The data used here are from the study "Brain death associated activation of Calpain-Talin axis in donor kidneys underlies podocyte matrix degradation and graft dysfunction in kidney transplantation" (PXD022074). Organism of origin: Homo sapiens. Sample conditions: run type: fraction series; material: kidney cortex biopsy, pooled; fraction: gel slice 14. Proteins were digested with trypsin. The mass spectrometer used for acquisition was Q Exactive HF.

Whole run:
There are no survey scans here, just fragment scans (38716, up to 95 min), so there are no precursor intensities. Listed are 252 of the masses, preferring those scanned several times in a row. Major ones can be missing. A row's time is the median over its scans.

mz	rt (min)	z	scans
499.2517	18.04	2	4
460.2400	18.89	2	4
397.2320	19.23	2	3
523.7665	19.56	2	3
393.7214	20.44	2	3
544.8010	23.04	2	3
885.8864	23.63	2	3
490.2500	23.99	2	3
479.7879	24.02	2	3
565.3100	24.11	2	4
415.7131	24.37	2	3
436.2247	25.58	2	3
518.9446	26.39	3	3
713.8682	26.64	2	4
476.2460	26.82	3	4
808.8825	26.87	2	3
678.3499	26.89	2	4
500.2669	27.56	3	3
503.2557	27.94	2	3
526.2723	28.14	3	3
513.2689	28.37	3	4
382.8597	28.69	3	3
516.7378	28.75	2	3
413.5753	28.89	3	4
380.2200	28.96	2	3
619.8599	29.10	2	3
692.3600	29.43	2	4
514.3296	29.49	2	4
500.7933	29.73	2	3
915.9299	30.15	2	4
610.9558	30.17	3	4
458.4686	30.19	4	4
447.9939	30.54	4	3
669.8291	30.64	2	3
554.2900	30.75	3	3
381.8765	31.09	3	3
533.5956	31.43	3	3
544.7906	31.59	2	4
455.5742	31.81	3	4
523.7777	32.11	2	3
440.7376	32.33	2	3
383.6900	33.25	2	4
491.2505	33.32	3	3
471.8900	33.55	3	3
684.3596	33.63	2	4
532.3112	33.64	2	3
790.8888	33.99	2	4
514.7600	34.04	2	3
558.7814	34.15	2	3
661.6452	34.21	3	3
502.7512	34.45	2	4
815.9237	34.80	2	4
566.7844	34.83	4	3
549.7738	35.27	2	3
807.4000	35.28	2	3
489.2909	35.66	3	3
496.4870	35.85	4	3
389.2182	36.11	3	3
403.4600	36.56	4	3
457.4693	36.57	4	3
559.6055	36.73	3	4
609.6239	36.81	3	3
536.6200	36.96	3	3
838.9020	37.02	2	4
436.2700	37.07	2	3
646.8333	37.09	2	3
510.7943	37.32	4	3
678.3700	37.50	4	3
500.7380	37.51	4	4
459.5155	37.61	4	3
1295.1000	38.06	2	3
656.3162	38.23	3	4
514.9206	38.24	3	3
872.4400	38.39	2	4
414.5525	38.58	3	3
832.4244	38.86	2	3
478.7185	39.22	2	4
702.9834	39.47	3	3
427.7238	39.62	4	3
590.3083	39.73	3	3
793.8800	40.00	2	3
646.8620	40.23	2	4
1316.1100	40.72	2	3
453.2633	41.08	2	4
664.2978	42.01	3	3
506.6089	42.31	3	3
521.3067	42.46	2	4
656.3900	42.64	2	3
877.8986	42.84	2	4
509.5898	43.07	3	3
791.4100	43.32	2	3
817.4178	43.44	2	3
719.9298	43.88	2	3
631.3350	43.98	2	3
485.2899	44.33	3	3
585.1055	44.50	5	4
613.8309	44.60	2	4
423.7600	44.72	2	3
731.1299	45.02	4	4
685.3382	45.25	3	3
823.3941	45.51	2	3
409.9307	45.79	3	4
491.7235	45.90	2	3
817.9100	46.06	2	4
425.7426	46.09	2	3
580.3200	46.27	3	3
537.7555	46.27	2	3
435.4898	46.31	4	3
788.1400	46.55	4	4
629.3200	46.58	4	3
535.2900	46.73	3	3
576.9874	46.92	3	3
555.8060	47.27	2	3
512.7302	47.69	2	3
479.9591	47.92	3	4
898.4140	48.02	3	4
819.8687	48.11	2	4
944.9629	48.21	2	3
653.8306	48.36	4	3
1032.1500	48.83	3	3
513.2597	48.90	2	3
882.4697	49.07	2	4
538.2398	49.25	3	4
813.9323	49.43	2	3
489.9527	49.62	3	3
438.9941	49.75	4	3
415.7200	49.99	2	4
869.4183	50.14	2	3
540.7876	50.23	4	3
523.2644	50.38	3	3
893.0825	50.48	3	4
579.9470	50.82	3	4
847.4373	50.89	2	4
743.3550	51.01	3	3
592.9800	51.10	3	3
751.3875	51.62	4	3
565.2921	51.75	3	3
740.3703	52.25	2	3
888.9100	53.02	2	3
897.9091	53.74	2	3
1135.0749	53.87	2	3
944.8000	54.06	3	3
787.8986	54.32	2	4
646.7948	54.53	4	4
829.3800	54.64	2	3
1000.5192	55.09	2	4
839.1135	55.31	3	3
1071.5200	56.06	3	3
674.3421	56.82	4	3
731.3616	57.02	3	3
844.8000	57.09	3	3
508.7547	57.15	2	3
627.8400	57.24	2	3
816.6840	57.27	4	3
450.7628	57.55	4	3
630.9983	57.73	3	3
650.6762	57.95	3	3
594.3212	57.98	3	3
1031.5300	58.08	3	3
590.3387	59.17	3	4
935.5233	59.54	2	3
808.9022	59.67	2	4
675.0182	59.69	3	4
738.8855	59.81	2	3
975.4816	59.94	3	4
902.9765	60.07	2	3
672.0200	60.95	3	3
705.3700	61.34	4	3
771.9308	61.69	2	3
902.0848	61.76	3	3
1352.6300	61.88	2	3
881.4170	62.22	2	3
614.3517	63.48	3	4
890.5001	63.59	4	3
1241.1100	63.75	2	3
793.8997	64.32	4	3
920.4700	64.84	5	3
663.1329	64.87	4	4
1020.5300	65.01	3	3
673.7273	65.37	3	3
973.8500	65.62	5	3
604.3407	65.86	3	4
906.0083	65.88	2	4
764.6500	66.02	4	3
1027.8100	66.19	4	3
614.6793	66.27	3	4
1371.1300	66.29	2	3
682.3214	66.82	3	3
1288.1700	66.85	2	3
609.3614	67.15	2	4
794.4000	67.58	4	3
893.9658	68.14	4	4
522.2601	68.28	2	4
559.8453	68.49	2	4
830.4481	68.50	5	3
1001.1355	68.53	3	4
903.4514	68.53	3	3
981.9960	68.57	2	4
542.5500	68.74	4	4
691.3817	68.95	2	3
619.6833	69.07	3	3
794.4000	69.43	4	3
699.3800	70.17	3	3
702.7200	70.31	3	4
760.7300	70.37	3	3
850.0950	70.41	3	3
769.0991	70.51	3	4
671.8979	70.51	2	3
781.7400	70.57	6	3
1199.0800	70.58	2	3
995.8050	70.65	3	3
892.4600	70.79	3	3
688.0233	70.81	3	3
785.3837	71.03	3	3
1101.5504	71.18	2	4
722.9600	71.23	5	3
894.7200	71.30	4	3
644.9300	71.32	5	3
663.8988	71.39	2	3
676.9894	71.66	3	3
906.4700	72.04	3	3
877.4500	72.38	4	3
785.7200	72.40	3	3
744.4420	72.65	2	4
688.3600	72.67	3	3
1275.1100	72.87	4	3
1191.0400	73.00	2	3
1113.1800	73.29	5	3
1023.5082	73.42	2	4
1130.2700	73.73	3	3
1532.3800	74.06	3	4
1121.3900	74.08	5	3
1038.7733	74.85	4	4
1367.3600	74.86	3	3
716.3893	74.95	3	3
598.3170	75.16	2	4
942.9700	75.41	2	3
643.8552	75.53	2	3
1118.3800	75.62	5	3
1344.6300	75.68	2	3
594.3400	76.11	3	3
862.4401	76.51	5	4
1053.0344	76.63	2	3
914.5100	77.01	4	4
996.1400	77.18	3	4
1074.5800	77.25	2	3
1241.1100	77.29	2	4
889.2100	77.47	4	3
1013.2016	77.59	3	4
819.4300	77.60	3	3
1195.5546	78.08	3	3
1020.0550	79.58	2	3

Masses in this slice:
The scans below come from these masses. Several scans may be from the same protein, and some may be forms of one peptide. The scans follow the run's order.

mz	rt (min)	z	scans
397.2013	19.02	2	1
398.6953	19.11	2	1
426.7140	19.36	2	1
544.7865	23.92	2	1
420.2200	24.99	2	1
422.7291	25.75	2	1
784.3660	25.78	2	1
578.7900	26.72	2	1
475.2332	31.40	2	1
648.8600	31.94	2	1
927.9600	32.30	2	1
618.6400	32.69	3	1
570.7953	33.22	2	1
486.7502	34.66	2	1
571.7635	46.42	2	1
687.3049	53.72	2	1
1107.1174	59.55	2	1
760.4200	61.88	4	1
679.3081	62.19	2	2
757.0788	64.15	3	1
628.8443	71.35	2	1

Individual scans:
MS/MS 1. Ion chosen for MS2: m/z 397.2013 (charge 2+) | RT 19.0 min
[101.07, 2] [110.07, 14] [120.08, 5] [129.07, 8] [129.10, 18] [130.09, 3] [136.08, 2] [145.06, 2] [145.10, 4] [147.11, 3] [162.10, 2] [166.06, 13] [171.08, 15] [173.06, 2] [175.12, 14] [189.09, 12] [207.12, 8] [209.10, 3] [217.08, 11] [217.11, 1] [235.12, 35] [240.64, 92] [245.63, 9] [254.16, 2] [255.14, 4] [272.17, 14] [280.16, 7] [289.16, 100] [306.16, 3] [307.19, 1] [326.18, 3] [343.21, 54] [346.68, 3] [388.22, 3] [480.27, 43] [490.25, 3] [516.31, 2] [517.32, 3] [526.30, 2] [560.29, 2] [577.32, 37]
Match: TDPHAPR
Match probability: 99%
Fragment ions: y1 (175.12); y2 (272.17); y3 (343.21); y4 (480.27); y4++ (240.64); y5 (577.32); y5++ (289.16); y6++ (346.68); b2 (217.08); y2-H2O (254.16); y2-NH3 (255.14); y3-NH3 (326.18); y5-NH3 (560.29); a2 (189.09); internal-PH-CO (207.12); internal-HA (209.10); internal-PH (235.12); internal-PHA (306.16); H immonium (110.07)

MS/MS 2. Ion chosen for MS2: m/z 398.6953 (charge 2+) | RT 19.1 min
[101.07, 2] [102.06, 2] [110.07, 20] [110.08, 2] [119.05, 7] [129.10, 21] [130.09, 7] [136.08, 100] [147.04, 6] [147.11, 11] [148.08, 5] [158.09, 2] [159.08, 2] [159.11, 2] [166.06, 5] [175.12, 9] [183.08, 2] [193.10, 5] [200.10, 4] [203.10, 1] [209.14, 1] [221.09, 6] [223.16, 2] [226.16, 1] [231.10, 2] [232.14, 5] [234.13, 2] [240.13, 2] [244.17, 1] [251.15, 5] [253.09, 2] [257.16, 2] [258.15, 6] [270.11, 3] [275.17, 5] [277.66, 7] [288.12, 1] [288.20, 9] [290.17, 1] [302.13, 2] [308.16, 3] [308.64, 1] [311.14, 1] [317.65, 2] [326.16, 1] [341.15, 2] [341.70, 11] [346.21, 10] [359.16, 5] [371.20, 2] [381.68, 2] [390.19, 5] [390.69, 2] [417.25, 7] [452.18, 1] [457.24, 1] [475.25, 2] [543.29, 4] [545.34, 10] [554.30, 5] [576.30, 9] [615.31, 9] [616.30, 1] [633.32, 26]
Match: YGTEAQK
Match probability: 99%
Fragment ions: y1 (147.11); y2 (275.17); y3 (346.21); y4 (475.25); y5 (576.30); y6 (633.32); b2 (221.09); y1-H2O (129.10); y1-NH3 (130.09); y2-H2O (257.16); y2-NH3 (258.15); y4-H2O (457.24); y6-H2O (615.31); y6-NH3 (616.30); y6-H2O++ (308.16); a2 (193.10); internal-GT (159.08); internal-AQ (200.10); internal-TE-CO (203.10); internal-TE (231.10); internal-GTE-H2O (270.11); internal-GTE (288.12); internal-TEA (302.13); internal-GTEA (359.16); Q immonium (101.07); E immonium (102.06); Y immonium (136.08)

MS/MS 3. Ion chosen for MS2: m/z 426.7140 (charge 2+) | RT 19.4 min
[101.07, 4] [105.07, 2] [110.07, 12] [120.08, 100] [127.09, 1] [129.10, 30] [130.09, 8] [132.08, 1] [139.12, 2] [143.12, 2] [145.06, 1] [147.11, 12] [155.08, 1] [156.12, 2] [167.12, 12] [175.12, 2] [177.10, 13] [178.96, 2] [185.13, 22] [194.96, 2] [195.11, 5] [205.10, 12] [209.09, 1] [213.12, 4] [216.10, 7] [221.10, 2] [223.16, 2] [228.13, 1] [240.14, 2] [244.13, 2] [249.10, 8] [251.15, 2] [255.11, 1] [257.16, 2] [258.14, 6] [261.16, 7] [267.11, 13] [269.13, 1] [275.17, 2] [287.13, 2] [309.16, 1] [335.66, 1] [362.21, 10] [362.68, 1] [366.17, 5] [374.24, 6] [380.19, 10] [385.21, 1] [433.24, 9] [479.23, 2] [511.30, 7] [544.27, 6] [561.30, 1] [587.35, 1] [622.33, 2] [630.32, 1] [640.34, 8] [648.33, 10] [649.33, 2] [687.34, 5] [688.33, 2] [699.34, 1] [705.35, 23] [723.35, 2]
Match: FGSQASQK
Match probability: 99%
Fragment ions: y1 (147.11); y2 (275.17); y3 (362.21); y4 (433.24); y5 (561.30); y6 (648.33); y7 (705.35); b2 (205.10); y1-H2O (129.10); y1-NH3 (130.09); y2-H2O (257.16); y2-NH3 (258.14); y5-NH3 (544.27); y6-H2O (630.32); y7-H2O (687.34); y7-NH3 (688.33); a2 (177.10); internal-GS (145.06); internal-SQ (216.10); internal-SQA-H2O (269.13); internal-SQA (287.13); Q immonium (101.07); F immonium (120.08)

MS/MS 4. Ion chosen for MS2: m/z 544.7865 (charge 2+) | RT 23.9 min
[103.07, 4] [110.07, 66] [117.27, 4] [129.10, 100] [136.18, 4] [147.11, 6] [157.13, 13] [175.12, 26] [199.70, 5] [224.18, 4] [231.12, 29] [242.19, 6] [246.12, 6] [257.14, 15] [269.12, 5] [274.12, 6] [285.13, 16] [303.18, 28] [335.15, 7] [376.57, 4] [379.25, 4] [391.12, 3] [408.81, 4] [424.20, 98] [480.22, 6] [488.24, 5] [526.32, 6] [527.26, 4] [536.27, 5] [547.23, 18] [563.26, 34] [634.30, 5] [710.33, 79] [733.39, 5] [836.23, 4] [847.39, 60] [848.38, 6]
Match: LKHFMEQR
Match probability: 99%
Fragment ions: y1 (175.12); y2 (303.18); y4 (563.26); y5 (710.33); y6 (847.39); y6++ (424.20); y7++ (488.24); b2 (242.19); b3 (379.25); b4 (526.32); b2-H2O (224.18); prec-NH3++ (536.27); internal-HF-CO (257.14); internal-HF (285.13); H immonium (110.07)

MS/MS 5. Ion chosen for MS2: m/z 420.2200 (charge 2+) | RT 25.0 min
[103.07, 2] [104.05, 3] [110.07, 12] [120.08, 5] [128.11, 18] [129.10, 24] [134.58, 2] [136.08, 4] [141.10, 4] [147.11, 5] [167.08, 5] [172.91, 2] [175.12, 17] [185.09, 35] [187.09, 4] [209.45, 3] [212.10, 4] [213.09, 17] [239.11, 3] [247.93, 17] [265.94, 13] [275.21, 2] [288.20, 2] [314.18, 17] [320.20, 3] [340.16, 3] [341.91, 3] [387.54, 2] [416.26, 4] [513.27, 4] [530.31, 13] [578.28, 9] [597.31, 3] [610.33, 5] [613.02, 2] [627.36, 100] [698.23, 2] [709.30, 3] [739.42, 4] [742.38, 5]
Match: PDPNQLR
Match probability: 99%
Fragment ions: y1 (175.12); y2 (288.20); y3 (416.26); y4 (530.31); y5 (627.36); y5++ (314.18); y6 (742.38); b2 (213.09); y5-NH3 (610.33); a2 (185.09); internal-PN (212.10); internal-PNQ (340.16)

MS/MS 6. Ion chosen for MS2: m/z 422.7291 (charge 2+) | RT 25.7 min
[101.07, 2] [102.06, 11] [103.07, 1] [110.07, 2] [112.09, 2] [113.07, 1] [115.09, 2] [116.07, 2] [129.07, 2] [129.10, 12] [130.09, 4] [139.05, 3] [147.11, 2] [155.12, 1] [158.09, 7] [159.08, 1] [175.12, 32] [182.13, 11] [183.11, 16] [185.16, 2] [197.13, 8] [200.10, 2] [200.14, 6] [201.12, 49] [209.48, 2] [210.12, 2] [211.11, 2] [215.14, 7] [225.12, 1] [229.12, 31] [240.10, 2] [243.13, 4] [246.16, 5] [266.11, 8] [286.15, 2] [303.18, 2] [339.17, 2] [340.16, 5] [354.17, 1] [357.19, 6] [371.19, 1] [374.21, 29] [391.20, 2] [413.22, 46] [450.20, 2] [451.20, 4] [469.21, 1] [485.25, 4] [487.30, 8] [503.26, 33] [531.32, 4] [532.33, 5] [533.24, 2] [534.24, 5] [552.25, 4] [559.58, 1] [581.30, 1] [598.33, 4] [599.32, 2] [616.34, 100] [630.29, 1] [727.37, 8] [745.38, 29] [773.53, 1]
Match: VEIEQAR
Match probability: 99%
Fragment ions: y1 (175.12); y2 (246.16); y3 (374.21); y4 (503.26); y5 (616.34); y6 (745.38); b2 (229.12); y1-NH3 (158.09); y3-NH3 (357.19); y4-H2O (485.25); y5-H2O (598.33); y5-NH3 (599.32); y6-H2O (727.37); b2-H2O (211.11); a2 (201.12); internal-QA (200.10); internal-EI-CO (215.14); internal-EI-H2O (225.12); internal-EI (243.13); internal-IEQ (371.19); Q immonium (101.07); E immonium (102.06); R-NH3 immonium (112.09)

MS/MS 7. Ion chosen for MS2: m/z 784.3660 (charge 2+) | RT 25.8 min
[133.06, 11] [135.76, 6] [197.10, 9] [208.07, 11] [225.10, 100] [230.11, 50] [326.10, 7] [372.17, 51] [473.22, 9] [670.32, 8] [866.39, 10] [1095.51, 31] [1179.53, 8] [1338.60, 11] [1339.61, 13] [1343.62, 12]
Match: SHFTPNSRNPAEPN
Match probability: 90%
Fragment ions: y1 (133.06); y2 (230.11); y10 (1095.51); y12 (1343.62); b2 (225.10); b3 (372.17); b4 (473.22); b12 (1338.60); y11-NH3 (1179.53); a2 (197.10); b12 M+1 (1339.61)

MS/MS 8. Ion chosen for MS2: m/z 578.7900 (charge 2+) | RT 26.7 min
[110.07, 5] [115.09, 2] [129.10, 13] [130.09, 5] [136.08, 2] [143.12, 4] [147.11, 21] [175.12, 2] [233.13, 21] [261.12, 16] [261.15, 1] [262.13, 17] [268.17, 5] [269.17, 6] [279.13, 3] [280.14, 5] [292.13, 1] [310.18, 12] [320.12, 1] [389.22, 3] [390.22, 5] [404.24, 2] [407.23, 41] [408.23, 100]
Match: AAHLM(+15.99)DLAGNK
Match probability: 90%
Fragment ions: y1 (147.11); y2 (261.15); y4 (389.22); b3 (280.14); y1-H2O (129.10); y1-NH3 (130.09); b3-H2O (262.13); a2 (115.09); H immonium (110.07)

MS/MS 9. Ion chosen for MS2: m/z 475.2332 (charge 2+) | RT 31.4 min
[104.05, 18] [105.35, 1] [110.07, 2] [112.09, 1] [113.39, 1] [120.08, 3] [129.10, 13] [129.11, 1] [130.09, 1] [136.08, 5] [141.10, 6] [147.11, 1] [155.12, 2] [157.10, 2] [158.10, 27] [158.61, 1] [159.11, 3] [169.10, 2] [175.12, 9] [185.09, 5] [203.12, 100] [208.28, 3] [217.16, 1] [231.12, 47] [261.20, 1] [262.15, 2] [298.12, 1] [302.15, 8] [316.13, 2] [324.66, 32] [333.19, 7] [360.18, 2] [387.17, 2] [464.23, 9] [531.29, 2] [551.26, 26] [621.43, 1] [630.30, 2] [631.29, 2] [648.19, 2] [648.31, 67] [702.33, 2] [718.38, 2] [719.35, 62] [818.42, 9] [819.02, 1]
Match: MVAPSMASR
Match probability: 99%
Fragment ions: y1 (175.12); y2 (262.15); y3 (333.19); y4 (464.23); y5 (551.26); y6 (648.31); y6++ (324.66); y7 (719.35); y7++ (360.18); y8 (818.42); b2 (231.12); b3 (302.15); y6-H2O (630.30); y6-NH3 (631.29); y7-NH3 (702.33); a2 (203.12); internal-AP-CO (141.10); internal-PS-CO (157.10); internal-AP (169.10); internal-PS (185.09); internal-PSM-H2O (298.12); internal-PSM (316.13); internal-APSM (387.17); M immonium (104.05); R-NH3 immonium (112.09); R immonium (129.11)

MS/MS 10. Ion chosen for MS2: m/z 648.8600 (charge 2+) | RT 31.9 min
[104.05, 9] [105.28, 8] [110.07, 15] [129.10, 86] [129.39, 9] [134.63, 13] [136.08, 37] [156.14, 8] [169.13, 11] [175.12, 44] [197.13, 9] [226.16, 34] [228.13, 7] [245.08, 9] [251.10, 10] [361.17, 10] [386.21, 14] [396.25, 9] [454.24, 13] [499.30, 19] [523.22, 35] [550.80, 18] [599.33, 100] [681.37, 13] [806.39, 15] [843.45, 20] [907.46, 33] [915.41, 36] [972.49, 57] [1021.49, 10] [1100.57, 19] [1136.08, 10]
Match: VPKENMVLGPGR
Match probability: 99%
Fragment ions: y1 (175.12); y4 (386.21); y5 (499.30); y8 (843.45); y9 (972.49); y10 (1100.57); y10++ (550.80); y11++ (599.33); b2 (197.13); a2 (169.13); internal-PK (226.16); M immonium (104.05)

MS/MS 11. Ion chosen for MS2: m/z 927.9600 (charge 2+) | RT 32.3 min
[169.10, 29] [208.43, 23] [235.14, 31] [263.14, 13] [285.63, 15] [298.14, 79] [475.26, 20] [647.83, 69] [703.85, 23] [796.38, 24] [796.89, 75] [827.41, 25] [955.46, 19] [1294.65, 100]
Match: VYPAEPELQSHQASAAR as its M+1 isotope
Match probability: 90%
Fragment ions: y5 (475.26); y8 (827.41); y9 (955.46); y12 (1294.65); y12++ (647.83); y15++ (796.38); b2 (263.14); a2 (235.14); internal-PA (169.10); internal-PAE (298.14)

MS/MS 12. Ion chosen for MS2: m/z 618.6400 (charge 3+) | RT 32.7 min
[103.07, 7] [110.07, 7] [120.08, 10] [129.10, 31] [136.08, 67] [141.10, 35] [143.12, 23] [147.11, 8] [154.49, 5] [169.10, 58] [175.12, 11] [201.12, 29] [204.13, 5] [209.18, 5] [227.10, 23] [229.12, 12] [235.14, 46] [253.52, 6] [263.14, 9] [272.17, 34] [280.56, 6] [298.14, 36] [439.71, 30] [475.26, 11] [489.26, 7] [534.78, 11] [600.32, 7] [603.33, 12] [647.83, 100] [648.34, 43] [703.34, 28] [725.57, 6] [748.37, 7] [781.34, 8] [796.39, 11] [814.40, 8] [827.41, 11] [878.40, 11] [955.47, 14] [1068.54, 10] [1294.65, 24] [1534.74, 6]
Match: VYPAEPELQSHQASAAR
Match probability: 90%
Fragment ions: y1 (175.12); y5 (475.26); y8 (827.41); y9 (955.47); y10 (1068.54); y10++ (534.78); y12 (1294.65); y12++ (647.83); y15++ (796.39); b2 (263.14); y13-H2O++ (703.34); a2 (235.14); internal-PA-CO (141.10); internal-PA (169.10); internal-EP (227.10); internal-PAE (298.14); H immonium (110.07); Y immonium (136.08)

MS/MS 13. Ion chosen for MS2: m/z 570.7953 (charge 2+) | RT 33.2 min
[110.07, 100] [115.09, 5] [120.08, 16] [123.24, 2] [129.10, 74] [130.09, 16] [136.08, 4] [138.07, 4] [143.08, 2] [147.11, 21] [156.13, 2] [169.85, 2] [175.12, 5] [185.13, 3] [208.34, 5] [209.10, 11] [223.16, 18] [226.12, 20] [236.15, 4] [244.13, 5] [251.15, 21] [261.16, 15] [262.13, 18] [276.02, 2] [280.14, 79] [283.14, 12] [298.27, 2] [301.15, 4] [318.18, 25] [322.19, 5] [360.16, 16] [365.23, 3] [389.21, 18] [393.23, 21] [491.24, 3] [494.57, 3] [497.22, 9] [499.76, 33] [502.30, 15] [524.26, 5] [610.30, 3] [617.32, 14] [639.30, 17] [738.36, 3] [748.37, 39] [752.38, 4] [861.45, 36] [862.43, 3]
Relative to scan 8, this peptide measures about 15.99 Da lighter. Recurring here: that scan's b3, y1, y2 and y4.
Match: AAHLMDLAGNK
Match probability: 99%
Fragment ions: y1 (147.11); y2 (261.16); y3 (318.18); y4 (389.21); y5 (502.30); y6 (617.32); y7 (748.37); y8 (861.45); y9++ (499.76); b2 (143.08); b3 (280.14); b4 (393.23); b5 (524.26); b6 (639.30); b7 (752.38); y1-H2O (129.10); y1-NH3 (130.09); y2-NH3 (244.13); y3-NH3 (301.15); b3-H2O (262.13); b9-H2O (862.43); a2 (115.09); a4 (365.23); internal-LA (185.13); internal-AH (209.10); internal-HL-CO (223.16); internal-HL (251.15); internal-AHL (322.19); internal-LMD (360.16); internal-HLMD (497.22); H immonium (110.07)

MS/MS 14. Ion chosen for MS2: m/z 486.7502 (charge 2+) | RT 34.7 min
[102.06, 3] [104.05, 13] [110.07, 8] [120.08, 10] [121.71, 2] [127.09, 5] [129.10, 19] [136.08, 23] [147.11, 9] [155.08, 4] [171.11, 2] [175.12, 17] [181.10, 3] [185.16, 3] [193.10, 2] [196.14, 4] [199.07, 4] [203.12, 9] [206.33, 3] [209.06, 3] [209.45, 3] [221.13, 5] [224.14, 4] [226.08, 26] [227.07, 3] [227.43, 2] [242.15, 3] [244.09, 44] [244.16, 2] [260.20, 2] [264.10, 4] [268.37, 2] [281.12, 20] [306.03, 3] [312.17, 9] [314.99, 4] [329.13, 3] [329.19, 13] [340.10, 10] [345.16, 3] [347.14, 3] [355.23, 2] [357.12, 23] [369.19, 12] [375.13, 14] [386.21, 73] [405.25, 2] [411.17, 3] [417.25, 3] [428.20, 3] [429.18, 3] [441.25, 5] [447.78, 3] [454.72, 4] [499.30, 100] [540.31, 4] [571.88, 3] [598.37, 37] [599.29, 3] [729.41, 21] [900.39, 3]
Against scan 10, the neutral mass is about 324.22 Da lighter. The peaks in common include that scan's y1, y4 and y5.
Match: ENMVLGPGR
Match probability: 99%
Fragment ions: y1 (175.12); y3 (329.19); y4 (386.21); y5 (499.30); y6 (598.37); y7 (729.41); b2 (244.09); b3 (375.13); y3-NH3 (312.17); y4-NH3 (369.19); b2-H2O (226.08); b2-NH3 (227.07); b3-H2O (357.12); a1 (102.06); a3 (347.14); internal-GP-CO (127.09); internal-GP (155.08); internal-LG (171.11); internal-NMV (345.16); M immonium (104.05)

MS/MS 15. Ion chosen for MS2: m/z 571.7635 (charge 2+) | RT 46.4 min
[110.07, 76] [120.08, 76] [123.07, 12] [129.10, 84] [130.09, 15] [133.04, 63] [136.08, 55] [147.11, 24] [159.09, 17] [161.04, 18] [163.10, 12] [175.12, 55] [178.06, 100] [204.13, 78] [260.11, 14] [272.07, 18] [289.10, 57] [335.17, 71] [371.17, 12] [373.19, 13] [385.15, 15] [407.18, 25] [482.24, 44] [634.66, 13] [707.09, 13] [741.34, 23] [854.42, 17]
Match: C(+57.02)QLC(+57.02)VFMGK
Match probability: 99%
Fragment ions: y1 (147.11); y2 (204.13); y3 (335.17); y4 (482.24); y6 (741.34); y6++ (371.17); y7 (854.42); b2 (289.10); y1-H2O (129.10); y1-NH3 (130.09); b2-NH3 (272.07); b3-NH3 (385.15); a1 (133.04); internal-C(+57.02)V (260.11); internal-LC(+57.02)V (373.19); internal-C(+57.02)VF (407.18); F immonium (120.08)

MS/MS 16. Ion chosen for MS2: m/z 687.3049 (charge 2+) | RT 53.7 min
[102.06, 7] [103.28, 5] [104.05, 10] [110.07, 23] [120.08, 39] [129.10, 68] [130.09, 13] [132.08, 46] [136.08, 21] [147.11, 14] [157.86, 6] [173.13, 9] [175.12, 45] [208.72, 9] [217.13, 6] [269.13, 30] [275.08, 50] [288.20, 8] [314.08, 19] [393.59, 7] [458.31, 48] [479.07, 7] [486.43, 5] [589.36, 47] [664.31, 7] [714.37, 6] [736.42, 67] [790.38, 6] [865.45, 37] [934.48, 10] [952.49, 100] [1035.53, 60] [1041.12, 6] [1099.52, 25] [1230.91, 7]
Match: NC(+57.02)M(+15.99)SEFMGLIR
Match probability: 99%
Fragment ions: y1 (175.12); y2 (288.20); y4 (458.31); y5 (589.36); y6 (736.42); y7 (865.45); y8 (952.49); y9 (1099.52); b2 (275.08); y8-H2O (934.48); y9-CH4SO (1035.53); E immonium (102.06); M immonium (104.05); F immonium (120.08)

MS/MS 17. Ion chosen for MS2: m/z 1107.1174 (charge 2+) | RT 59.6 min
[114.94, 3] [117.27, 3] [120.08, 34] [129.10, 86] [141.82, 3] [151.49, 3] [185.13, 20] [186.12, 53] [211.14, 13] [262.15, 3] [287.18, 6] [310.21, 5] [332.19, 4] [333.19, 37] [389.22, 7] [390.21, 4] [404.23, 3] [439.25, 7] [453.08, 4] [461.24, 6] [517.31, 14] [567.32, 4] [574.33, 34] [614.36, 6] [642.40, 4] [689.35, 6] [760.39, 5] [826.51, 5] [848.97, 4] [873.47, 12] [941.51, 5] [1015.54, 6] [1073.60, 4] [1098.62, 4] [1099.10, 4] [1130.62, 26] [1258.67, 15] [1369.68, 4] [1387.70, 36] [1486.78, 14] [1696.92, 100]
Match: LAFGKPLVEQGTVLADIAQSR
Match probability: 99%
Fragment ions: y2 (262.15); y3 (390.21); y4 (461.24); y5 (574.33); y6 (689.35); y7 (760.39); y8 (873.47); y10 (1073.60); y11 (1130.62); y12 (1258.67); y13 (1387.70); y14 (1486.78); y16 (1696.92); y16++ (848.97); y18++ (941.51); b2 (185.13); b3 (332.19); b4 (389.22); b5 (517.31); b6 (614.36); b8 (826.51); prec-NH3++ (1098.62); internal-GK (186.12); internal-PL (211.14); internal-PLV (310.21); internal-FGK (333.19); internal-AFGK (404.23); internal-PLVE (439.25); F immonium (120.08)

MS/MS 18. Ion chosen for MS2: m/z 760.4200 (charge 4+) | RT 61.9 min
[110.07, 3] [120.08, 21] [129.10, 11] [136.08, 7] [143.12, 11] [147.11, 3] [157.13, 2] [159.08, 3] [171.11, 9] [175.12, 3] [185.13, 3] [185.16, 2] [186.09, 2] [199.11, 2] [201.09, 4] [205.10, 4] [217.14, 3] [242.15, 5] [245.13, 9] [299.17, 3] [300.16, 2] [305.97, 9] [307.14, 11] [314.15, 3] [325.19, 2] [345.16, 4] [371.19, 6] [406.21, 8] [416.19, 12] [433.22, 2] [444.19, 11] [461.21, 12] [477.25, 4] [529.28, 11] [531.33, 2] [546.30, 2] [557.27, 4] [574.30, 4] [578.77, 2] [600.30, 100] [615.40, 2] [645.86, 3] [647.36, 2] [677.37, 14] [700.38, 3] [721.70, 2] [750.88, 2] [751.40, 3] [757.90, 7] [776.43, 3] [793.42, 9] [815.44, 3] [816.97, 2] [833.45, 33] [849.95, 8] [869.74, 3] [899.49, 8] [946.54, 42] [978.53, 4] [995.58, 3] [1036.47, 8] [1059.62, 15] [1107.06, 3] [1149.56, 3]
Match: LAFGKPLVEQGTVLADIAQSRVEIEQAR
Match probability: 90%
Fragment ions: y1 (175.12); y12++ (700.38); y13++ (757.90); y14++ (793.42); y14+++ (529.28); y15++ (849.95); y16++ (899.49); y18++ (978.53); y20++ (1107.06); b2 (185.13); y5-NH3++ (300.16); b6-NH3++ (299.17); a2 (157.13); F immonium (120.08)

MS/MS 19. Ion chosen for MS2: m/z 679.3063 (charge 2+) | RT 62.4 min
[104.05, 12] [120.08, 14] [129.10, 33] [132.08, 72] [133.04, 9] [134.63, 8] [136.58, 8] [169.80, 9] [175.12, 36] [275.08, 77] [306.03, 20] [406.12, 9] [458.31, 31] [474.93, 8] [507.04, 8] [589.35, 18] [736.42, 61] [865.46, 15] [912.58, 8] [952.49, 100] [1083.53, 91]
Compared with scan 16, the neutral mass is about 16.00 Da lighter. Shared peaks include scan 16's b2, y1, y4, y5, y6, y7 and y8. Moved by the same mass: scan 16's y9 to 1083.53.
Match: NC(+57.02)MSEFMGLIR
Match probability: 99%
Fragment ions: y1 (175.12); y4 (458.31); y5 (589.35); y6 (736.42); y7 (865.46); y8 (952.49); y9 (1083.53); b2 (275.08); b3 (406.12); M immonium (104.05); F immonium (120.08); C(cam) immonium (133.04)

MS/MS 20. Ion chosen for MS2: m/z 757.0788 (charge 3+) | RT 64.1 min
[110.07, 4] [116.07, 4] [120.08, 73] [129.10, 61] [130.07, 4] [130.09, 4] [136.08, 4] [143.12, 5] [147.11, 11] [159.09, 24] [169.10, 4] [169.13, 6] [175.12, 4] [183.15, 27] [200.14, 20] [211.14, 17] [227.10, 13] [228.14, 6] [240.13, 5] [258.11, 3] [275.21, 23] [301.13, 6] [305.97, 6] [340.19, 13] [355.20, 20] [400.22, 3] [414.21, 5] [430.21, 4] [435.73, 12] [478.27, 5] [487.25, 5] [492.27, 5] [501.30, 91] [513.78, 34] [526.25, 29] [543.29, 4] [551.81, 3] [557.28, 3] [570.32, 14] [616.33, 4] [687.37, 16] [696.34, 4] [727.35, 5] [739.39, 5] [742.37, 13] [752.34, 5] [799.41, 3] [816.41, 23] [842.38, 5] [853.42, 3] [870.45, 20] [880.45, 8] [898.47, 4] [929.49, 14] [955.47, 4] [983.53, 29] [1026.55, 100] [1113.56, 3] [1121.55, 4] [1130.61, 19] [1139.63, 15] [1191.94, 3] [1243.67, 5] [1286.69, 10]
Match: AKAEGLWNLFLPLEADPEKK
Match probability: 99%
Fragment ions: y1 (147.11); y2 (275.21); y4 (501.30); y5 (616.33); y6 (687.37); y7 (816.41); y8 (929.49); y9 (1026.55); y9++ (513.78); y10 (1139.63); y11 (1286.69); b2 (200.14); b4 (400.22); b6 (570.32); b8 (870.45); b8++ (435.73); b9 (983.53); b9++ (492.27); b10 (1130.61); b11 (1243.67); y1-H2O (129.10); y1-NH3 (130.09); b8-NH3 (853.42); b10-NH3 (1113.56); internal-LP-CO (183.15); internal-LP (211.14); internal-PE (227.10); internal-NL (228.14); internal-AEG (258.11); internal-WN (301.13); internal-PLE (340.19); internal-PEK (355.20); internal-LWN (414.21); internal-PLEAD (526.25); F immonium (120.08); W immonium (159.09)

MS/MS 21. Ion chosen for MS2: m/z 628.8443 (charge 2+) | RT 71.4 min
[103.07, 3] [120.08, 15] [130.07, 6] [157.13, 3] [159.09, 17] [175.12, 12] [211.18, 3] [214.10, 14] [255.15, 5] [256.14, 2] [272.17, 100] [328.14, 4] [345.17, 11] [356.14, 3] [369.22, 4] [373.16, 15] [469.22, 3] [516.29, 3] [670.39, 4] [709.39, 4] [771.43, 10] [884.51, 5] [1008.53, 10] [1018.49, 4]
Match: WWITGILDPR
Match probability: 99%
Fragment ions: y1 (175.12); y2 (272.17); y6 (670.39); y7 (771.43); y8 (884.51); b2 (373.16); y2-NH3 (255.15); a2 (345.17); W immonium (159.09)

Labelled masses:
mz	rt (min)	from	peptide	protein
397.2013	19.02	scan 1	TDPHAPR	ACAD10
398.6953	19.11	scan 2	YGTEAQK	ACAD10
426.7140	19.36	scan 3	FGSQASQK	ARFGAP1
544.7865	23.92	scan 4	LKHFMEQR	ACAD10
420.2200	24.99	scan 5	PDPNQLR	HGD
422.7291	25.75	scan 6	VEIEQAR	ACAD10
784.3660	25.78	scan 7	SHFTPNSRNPAEPN	HGD
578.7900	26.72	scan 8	AAHLM(+15.99)DLAGNK	ACAD10
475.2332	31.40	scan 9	MVAPSMASR	ACAD10
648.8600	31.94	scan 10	VPKENMVLGPGR	ACAD10
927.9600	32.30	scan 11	VYPAEPELQSHQASAAR as its M+1 isotope	ACAD10
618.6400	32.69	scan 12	VYPAEPELQSHQASAAR	ACAD10
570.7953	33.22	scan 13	AAHLMDLAGNK	ACAD10
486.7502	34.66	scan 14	ENMVLGPGR	ACAD10
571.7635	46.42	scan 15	C(+57.02)QLC(+57.02)VFMGK	ACAD10
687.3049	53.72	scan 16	NC(+57.02)M(+15.99)SEFMGLIR	HGD
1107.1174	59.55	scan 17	LAFGKPLVEQGTVLADIAQSR	ACAD10
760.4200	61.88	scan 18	LAFGKPLVEQGTVLADIAQSRVEIEQAR	ACAD10
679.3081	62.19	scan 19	NC(+57.02)MSEFMGLIR	HGD
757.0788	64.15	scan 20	AKAEGLWNLFLPLEADPEKK	ACAD10
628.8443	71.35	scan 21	WWITGILDPR	ACAD10

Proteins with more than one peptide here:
- Scans 1, 2, 4, 6, 8, 9, 10, 11, 12, 13, 14, 15, 17, 18, 20 and 21: 14 peptides of Acyl-CoA dehydrogenase family member 10 (ACAD10, Q6JQN1). These scans cover residues 670-694, 708-727, 770-776, 825-850, 894-905, 944-971, 977-987 and 998-1006 of its 1059 residues.
- Scans 5, 7, 16 and 19: 3 peptides of Homogentisate 1,2-dioxygenase (HGD, Q93099). These scans cover residues 90-96, 337-347 and 432-445 of its 445 residues.